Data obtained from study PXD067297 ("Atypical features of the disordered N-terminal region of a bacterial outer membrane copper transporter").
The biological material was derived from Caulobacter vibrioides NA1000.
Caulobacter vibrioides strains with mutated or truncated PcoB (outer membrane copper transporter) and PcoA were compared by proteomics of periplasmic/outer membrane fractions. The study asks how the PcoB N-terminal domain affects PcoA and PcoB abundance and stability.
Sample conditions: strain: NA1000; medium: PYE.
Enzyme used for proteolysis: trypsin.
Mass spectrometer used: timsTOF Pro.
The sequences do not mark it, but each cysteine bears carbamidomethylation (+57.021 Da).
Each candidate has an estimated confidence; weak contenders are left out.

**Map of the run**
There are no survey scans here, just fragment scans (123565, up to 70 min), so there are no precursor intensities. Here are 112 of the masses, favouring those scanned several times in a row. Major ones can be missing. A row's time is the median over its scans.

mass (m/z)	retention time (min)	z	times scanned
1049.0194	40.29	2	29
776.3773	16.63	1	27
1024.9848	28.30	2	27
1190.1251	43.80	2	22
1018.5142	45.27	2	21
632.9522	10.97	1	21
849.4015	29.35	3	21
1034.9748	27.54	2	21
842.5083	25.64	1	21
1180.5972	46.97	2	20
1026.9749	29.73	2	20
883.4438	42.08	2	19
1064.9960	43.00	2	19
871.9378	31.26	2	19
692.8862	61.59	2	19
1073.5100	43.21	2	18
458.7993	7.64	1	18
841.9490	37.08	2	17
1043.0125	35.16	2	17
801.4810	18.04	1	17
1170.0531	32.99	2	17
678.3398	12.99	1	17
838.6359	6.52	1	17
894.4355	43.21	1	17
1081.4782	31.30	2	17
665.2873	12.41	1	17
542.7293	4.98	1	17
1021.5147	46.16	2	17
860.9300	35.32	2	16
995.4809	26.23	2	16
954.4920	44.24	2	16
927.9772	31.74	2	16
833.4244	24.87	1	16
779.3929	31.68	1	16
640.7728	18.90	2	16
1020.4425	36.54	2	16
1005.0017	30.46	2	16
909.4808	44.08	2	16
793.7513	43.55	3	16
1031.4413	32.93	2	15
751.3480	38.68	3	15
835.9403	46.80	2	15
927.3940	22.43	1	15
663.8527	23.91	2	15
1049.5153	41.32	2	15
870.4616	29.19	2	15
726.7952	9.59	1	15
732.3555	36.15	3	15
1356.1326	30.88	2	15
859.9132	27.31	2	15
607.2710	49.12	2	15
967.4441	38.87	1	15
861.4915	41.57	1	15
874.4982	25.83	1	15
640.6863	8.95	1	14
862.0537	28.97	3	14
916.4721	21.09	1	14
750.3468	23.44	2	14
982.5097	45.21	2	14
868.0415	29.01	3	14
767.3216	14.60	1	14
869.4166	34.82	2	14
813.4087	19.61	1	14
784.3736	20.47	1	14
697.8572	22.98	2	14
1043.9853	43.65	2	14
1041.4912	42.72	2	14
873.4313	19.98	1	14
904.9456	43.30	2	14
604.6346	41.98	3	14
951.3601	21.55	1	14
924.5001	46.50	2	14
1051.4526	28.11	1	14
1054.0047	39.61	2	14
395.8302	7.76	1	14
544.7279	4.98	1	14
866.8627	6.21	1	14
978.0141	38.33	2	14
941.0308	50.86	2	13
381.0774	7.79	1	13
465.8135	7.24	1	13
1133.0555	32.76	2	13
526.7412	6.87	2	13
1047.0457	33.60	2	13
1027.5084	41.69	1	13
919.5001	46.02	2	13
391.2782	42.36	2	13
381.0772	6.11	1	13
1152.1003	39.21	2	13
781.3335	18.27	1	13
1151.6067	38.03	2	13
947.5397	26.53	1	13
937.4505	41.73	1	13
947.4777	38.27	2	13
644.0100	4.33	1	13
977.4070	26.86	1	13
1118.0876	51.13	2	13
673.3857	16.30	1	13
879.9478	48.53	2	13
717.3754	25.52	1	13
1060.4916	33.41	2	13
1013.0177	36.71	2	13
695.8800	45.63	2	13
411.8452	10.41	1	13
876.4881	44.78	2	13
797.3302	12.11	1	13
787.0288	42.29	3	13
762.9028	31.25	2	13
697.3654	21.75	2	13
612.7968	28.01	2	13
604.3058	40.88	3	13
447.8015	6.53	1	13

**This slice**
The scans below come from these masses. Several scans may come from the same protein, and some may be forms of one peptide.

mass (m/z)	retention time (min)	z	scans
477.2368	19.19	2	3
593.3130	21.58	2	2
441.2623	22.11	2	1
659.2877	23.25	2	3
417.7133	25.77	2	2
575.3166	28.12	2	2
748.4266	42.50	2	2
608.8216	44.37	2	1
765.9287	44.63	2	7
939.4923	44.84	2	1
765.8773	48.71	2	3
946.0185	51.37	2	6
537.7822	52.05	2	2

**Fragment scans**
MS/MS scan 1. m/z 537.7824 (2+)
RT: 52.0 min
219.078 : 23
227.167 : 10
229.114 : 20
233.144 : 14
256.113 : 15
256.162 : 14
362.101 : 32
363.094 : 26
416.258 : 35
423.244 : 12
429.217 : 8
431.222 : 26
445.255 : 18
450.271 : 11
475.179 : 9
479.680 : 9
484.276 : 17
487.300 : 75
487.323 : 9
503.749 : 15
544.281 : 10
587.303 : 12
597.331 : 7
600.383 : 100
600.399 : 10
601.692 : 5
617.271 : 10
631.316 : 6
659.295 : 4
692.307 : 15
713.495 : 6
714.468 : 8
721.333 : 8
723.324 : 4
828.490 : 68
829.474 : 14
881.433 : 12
Call: DMDLLAALGR
Reliability: confident
Fragment annotation: 600.383 -> y6, 487.300 -> y5, 828.490 -> y8, 416.258 -> y4, 362.101 -> b3, 219.078 -> a2, 475.179 -> b4, 659.295 -> b6

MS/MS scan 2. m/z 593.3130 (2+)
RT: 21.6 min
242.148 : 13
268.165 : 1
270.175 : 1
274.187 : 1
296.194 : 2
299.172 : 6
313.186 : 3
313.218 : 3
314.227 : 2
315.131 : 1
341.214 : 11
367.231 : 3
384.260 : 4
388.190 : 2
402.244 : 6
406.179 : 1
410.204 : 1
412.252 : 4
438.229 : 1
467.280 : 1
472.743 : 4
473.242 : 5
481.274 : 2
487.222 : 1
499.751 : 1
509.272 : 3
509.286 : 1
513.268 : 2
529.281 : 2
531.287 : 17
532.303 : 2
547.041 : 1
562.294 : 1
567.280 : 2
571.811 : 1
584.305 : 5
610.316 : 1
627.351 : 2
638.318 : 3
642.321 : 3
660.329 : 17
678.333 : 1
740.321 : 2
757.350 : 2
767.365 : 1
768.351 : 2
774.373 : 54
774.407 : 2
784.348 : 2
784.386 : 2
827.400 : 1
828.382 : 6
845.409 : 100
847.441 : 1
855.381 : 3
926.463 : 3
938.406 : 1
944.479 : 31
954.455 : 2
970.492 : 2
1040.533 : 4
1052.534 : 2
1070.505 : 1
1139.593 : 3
Call: AGLVANEEQVR
Reliability: confident
Fragment annotation: 845.409 -> y7, 774.373 -> y6, 944.479 -> y8, 660.329 -> y5, 531.287 -> y4, 242.148 -> b3, 341.214 -> b4, 828.382 -> y7-17, 402.244 -> y3, 584.305 -> p-18^2, 412.252 -> b5, 1040.533 -> y9-17, 472.743 -> y8^2, 384.260 -> a5, 509.272 -> b6-17, 642.321 -> y5-18, 638.318 -> b7-17, 926.463 -> y8-18, 529.281 -> y9^2, 784.386 -> b8, 757.350 -> y6-17, 827.400 -> y7-18, 274.187 -> y2, 315.131 -> internal ANE, 767.365 -> b8-17

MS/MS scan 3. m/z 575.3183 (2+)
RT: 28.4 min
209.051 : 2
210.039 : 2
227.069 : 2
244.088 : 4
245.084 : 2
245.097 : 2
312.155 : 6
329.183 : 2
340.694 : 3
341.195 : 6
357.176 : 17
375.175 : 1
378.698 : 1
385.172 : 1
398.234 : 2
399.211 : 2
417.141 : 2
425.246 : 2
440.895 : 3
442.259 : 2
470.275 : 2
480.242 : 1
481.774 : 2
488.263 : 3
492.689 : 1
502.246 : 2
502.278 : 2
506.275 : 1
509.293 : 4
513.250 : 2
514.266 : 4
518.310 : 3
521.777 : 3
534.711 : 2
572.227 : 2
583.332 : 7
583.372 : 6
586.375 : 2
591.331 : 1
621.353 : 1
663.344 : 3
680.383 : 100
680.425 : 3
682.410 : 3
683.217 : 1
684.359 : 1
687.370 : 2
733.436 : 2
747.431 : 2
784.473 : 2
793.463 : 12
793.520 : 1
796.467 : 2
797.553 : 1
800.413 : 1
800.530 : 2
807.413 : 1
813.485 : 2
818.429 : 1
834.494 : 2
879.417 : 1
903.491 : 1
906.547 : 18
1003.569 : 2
Call: DQILPALSHR
Reliability: confident
Fragment annotation: 680.383 -> y6, 906.547 -> y8, 357.176 -> b3, 793.463 -> y7, 583.332 -> y5, 509.293 -> y9-17^2, 244.088 -> b2, 340.694 -> y6^2, 488.263 -> b9^2, 663.344 -> y6-17, 329.183 -> a3, 399.211 -> y3, 227.069 -> b2-17

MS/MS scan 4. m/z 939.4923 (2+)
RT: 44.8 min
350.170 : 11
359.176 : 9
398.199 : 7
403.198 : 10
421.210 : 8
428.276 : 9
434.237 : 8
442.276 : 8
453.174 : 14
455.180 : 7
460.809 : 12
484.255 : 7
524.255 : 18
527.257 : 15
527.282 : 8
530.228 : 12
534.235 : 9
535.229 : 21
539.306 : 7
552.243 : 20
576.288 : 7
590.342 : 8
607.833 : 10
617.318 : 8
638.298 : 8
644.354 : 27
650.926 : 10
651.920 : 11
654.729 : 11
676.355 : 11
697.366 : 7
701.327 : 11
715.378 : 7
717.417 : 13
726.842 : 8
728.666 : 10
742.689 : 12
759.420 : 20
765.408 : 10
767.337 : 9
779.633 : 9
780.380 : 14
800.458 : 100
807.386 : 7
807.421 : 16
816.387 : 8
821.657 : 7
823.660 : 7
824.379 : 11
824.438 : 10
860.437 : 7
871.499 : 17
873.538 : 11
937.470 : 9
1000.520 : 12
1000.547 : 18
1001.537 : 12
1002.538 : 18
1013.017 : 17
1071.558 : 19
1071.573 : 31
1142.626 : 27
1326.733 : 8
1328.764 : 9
Call: VYSMAIAAAEAPGLVTGTR
Reliability: probable
Fragment annotation: 800.458 -> y8, 1071.573 -> y11, 1142.626 -> y12, 552.243 -> b5, 1000.547 -> y10, 524.255 -> a5, 871.499 -> y9, 807.421 -> b8, 350.170 -> b3, 403.198 -> internal SMAI, 534.235 -> b5-18, 527.282 -> y11-18^2, 1326.733 -> y14, 434.237 -> y4, 860.437 -> b9-18

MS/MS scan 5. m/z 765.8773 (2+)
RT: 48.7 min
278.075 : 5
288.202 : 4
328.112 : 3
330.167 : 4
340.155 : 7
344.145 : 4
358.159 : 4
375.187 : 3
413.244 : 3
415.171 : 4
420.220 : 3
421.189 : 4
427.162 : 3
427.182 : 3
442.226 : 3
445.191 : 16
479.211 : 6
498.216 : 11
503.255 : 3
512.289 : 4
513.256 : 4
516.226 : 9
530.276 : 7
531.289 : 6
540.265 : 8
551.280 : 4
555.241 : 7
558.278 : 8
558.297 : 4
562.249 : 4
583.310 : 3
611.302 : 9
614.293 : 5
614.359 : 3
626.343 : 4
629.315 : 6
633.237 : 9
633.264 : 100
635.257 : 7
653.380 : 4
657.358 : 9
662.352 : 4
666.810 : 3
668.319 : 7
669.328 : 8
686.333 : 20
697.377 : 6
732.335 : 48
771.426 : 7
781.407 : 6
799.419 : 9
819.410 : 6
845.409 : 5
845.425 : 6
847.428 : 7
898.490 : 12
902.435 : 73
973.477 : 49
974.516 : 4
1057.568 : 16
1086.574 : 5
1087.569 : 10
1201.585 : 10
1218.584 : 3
Call: SIEDLAGLVPDDMR
Reliability: confident
Fragment annotation: 633.264 -> y5, 902.435 -> y8, 973.477 -> y9, 732.335 -> y6, 686.333 -> b7, 445.191 -> b4, 898.490 -> b9, 1201.585 -> y11, 611.302 -> b6-18, 799.419 -> b8, 558.278 -> b5, 540.265 -> b5-18, 668.319 -> b7-18, 771.426 -> a8, 845.425 -> y7, 781.407 -> b8-18, 629.315 -> b6, 1086.574 -> y10, 330.167 -> b3, 358.159 -> internal IED, 421.189 -> y3, 328.112 -> internal PDD, 427.182 -> b4-18

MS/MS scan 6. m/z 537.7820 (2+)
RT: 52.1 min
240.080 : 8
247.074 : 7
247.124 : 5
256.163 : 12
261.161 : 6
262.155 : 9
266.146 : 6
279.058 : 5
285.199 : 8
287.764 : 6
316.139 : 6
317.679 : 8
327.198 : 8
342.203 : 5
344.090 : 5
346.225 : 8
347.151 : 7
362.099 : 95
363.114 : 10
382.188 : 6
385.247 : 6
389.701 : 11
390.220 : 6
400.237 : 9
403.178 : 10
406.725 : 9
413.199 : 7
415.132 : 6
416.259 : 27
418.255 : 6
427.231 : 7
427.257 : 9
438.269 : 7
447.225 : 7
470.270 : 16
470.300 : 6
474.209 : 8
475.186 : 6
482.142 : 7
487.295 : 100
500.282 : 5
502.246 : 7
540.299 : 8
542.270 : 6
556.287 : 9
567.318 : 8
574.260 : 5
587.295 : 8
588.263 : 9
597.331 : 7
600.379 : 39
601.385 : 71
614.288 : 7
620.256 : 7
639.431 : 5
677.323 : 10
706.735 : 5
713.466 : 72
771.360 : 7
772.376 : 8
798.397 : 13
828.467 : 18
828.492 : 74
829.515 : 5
Same precursor as scan 1 and at about the same time. The peaks in common include that scan's b3, b4, y4, y5, y6 and y8.
Call: DMDLLAALGR
Reliability: confident
Fragment annotation: 487.295 -> y5, 362.099 -> b3, 828.492 -> y8, 713.466 -> y7, 600.379 -> y6, 416.259 -> y4, 470.270 -> y5-17, 256.163 -> internal LAA, 588.263 -> b5, 247.074 -> b2, 475.186 -> b4, 344.090 -> b3-18

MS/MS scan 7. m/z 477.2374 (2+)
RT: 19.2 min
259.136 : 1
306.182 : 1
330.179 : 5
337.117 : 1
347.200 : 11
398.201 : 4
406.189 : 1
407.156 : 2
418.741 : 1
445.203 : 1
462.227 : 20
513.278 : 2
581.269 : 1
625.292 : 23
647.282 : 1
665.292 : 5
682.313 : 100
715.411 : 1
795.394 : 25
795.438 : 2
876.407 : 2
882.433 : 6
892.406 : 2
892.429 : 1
Call: ASLGYDATR
Reliability: confident
Fragment annotation: 682.313 -> y6, 795.394 -> y7, 625.292 -> y5, 462.227 -> y4, 347.200 -> y3, 882.433 -> y8, 330.179 -> y3-17, 665.292 -> y6-17, 398.201 -> y7^2, 407.156 -> internal GYDA, 259.136 -> y2-17, 445.203 -> y4-17

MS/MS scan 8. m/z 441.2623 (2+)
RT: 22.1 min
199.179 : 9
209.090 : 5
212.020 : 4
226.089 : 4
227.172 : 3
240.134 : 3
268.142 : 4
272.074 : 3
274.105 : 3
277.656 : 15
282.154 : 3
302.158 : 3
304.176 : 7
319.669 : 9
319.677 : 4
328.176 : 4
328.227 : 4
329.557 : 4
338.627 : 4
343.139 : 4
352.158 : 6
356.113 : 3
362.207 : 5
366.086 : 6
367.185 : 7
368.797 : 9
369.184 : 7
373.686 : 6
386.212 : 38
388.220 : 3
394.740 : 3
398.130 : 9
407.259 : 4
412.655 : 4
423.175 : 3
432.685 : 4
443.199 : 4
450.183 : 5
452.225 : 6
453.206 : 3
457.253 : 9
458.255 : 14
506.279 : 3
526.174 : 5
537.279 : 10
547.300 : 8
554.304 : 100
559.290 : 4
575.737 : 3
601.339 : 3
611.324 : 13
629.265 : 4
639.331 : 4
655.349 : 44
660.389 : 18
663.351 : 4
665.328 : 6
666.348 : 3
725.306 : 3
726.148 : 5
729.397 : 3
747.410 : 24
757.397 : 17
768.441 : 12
Call: LLTPAPGGR
Reliability: confident
Fragment annotation: 554.304 -> y6, 655.349 -> y7, 386.212 -> y4, 277.656 -> y6^2, 768.441 -> y8, 537.279 -> y6-17, 319.669 -> y7-17^2, 199.179 -> a2, 457.253 -> y5, 369.184 -> y4-17, 407.259 -> b4-18, 328.227 -> b3, 328.176 -> y7^2, 227.172 -> b2

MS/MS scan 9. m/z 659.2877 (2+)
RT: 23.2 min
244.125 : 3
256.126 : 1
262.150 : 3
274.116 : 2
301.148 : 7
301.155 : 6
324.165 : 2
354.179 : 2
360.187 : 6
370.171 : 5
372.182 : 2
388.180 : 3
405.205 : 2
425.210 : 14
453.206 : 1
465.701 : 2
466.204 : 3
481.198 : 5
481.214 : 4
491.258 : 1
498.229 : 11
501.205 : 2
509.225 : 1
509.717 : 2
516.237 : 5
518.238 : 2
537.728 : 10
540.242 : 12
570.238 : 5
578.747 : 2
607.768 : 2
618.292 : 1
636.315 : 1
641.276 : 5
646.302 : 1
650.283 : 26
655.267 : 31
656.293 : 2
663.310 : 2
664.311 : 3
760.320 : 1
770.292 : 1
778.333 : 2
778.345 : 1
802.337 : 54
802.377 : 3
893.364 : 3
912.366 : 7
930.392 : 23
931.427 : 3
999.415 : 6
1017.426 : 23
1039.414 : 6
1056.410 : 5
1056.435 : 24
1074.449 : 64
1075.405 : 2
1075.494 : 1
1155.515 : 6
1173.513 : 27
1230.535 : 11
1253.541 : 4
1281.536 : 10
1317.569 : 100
Call: SGVGSQFDDYSR
Reliability: confident
Fragment annotation: 1317.569 -> p, 1074.449 -> y9, 802.337 -> y6, 655.267 -> y5, 1173.513 -> y10, 650.283 -> p-18^2, 1056.435 -> b10, 1017.426 -> y8, 930.392 -> y7, 425.210 -> y3, 540.242 -> y4, 1230.535 -> y11, 498.229 -> b6-18, 537.728 -> y9^2, 301.148 -> b4, 360.187 -> a5, 1039.414 -> b10-17, 999.415 -> y8-18, 1155.515 -> y10-18, 516.237 -> b6, 370.171 -> b5-18, 893.364 -> b9, 388.180 -> b5, 244.125 -> b3, 262.150 -> y2, 663.310 -> b7, 578.747 -> y10-17^2, 778.333 -> b8, 465.701 -> y7^2, 760.320 -> b8-18

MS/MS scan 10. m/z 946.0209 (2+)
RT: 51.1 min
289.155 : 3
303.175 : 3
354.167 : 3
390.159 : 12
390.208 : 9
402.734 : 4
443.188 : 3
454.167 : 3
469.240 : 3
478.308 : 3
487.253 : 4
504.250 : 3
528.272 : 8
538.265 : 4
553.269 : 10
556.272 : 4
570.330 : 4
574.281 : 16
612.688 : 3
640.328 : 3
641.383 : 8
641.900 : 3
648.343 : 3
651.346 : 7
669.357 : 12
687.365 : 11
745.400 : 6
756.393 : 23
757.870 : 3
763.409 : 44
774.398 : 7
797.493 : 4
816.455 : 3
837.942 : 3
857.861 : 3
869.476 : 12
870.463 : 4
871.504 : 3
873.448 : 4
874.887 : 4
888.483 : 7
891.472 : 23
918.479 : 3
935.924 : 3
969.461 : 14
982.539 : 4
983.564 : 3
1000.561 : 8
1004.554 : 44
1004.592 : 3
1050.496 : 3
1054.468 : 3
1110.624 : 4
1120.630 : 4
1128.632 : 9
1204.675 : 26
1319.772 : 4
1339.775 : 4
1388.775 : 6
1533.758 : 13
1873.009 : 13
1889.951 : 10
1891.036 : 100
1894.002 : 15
Call: LSGSSAALSIIQPLYTGGR
Reliability: confident
Fragment annotation: 1004.554 -> y9, 763.409 -> y7, 1204.675 -> y11, 756.393 -> b9-18, 891.472 -> y8, 574.281 -> b7, 669.357 -> b8-18, 869.476 -> b10-18, 687.365 -> b8, 553.269 -> y5, 1128.632 -> b12, 390.208 -> y4, 1000.561 -> b11, 774.398 -> b9, 745.400 -> y7-18, 1388.775 -> y13, 556.272 -> b7-18, 873.448 -> y8-18, 982.539 -> b11-18, 1110.624 -> b12-18, 648.343 -> y6-18

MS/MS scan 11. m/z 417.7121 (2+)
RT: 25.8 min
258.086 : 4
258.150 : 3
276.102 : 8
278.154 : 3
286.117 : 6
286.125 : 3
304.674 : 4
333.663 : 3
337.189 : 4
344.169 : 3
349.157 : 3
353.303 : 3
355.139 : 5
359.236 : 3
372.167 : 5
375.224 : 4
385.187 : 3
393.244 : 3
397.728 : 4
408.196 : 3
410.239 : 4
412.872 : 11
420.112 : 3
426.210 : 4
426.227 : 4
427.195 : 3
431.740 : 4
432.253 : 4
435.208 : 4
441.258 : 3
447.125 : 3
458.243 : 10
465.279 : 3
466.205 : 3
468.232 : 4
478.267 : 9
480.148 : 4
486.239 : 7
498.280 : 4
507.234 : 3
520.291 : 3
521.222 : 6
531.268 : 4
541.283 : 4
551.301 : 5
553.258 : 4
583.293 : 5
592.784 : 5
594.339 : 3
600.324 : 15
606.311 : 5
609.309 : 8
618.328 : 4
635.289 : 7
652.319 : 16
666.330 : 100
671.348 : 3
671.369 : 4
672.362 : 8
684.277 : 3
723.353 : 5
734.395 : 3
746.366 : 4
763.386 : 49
Call: APGMSLMK
Reliability: confident
Fragment annotation: 666.330 -> y6, 763.386 -> y7, 478.267 -> y4, 609.309 -> y5, 276.102 -> internal GMS, 486.239 -> internal PGMSL, 746.366 -> y7-17, 278.154 -> y2, 333.663 -> y6^2

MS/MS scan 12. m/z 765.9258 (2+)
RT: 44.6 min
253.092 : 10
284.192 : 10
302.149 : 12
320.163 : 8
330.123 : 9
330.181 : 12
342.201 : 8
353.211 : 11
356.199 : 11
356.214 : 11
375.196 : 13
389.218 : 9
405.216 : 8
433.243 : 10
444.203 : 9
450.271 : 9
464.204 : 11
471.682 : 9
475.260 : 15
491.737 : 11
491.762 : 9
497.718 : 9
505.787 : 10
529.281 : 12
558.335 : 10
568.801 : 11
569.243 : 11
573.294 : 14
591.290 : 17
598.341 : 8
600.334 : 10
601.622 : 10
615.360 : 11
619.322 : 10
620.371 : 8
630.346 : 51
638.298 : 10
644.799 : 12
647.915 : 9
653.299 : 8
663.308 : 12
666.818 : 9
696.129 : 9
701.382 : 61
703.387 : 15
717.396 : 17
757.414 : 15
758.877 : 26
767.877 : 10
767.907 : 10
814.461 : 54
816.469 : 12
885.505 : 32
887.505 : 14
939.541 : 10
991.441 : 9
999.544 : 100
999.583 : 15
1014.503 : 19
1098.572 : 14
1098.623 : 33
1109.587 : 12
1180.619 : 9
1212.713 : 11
Call: ATFIVNALAPAEVSK
Reliability: confident
Fragment annotation: 999.544 -> y10, 701.382 -> y7, 814.461 -> y8, 630.346 -> y6, 1098.623 -> y11, 885.505 -> y9, 717.396 -> b7, 757.414 -> p-17^2, 302.149 -> b3-18, 433.243 -> b4, 491.762 -> y10-17^2, 1180.619 -> b12-18, 320.163 -> b3

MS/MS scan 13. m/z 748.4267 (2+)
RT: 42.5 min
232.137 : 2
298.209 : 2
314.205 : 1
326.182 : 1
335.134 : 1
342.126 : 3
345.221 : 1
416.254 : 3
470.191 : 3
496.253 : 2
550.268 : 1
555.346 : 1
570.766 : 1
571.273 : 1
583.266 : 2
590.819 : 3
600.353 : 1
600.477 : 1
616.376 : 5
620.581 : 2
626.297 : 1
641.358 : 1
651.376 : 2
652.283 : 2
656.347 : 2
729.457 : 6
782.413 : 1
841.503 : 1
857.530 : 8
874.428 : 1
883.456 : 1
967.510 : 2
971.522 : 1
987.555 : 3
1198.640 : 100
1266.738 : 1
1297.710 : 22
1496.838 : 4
Call: VVVPDEQLSLAIGR
Reliability: confident
Fragment annotation: 1198.640 -> y11, 1297.710 -> y12, 857.530 -> y8, 729.457 -> y7, 616.376 -> y6, 416.254 -> y4, 590.819 -> y11-18^2, 342.126 -> internal PDE, 298.209 -> b3, 232.137 -> y2, 967.510 -> b9, 583.266 -> internal PDEQL, 314.205 -> internal LSL, 345.221 -> y3

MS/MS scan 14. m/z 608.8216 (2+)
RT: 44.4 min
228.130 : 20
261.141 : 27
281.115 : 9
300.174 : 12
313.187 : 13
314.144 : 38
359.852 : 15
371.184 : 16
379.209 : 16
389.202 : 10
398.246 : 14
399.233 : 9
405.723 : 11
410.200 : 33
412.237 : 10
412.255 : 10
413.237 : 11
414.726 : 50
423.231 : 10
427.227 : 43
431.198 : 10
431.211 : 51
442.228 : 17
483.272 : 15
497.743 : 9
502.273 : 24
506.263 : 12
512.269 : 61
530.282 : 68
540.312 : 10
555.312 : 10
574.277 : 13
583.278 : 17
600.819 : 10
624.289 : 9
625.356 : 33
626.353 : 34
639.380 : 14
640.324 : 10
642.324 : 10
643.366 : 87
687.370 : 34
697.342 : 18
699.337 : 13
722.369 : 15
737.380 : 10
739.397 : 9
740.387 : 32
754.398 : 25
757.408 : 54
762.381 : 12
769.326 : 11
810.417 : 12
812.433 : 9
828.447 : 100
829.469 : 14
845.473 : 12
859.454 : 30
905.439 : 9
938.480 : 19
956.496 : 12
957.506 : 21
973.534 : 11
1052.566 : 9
Call: TTLDVLNAQLE
Reliability: confident
Fragment annotation: 828.447 -> b8, 643.366 -> b6, 530.282 -> b5, 512.269 -> b5-18, 757.408 -> b7, 431.211 -> b4, 427.227 -> internal LNAQ, 314.144 -> internal NAQ, 687.370 -> y6, 625.356 -> b6-18, 740.387 -> b7-17, 261.141 -> y2, 938.480 -> b9-18, 442.228 -> y4-18, 574.277 -> y5, 313.187 -> internal AQL, 956.496 -> b9, 389.202 -> y3, 1052.566 -> b10-17, 739.397 -> b7-18

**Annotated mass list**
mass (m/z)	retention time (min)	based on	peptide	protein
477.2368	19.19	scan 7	ASLGYDATR	rsaFb
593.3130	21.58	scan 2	AGLVANEEQVR	rsaFb
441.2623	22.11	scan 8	LLTPAPGGR	protein-glutamate O-methyltransferase (A0A0H3CBZ1)
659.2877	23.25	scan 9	SGVGSQFDDYSR	rsaFb
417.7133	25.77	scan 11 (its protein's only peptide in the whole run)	APGMSLMK	qoxB (rests on one peptide)
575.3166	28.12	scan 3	DQILPALSHR	protein-glutamate O-methyltransferase (A0A0H3CBZ1)
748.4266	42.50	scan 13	VVVPDEQLSLAIGR	nusA
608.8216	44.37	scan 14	TTLDVLNAQLE	rsaFb
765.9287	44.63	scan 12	ATFIVNALAPAEVSK	nusA
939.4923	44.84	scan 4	VYSMAIAAAEAPGLVTGTR	protein-glutamate O-methyltransferase (A0A0H3CBZ1)
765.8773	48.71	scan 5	SIEDLAGLVPDDMR	nusA
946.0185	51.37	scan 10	LSGSSAALSIIQPLYTGGR	rsaFb
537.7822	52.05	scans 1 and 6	DMDLLAALGR	protein-glutamate O-methyltransferase (A0A0H3CBZ1)

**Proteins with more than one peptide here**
- Scans 1, 3, 4, 6 and 8: 4 peptides of protein-glutamate O-methyltransferase (CCNA_03586, A0A0H3CBZ1). These scans cover residues 5-14, 87-96, 115-133 and 254-262 of its 276 residues.
- Scans 2, 7, 9, 10 and 14: 5 peptides of Type I secretion outer membrane protein rsaFb (rsaFb, A0A0H3C7S5). These scans cover residues 94-112, 283-291, 293-304, 363-373 and 392-402 of its 483 residues.
- Scans 5, 12 and 13: 3 peptides of Transcription termination/antitermination protein NusA (nusA, A0A0H3C3M7). These scans cover residues 290-304, 316-329 and 464-477 of its 548 residues.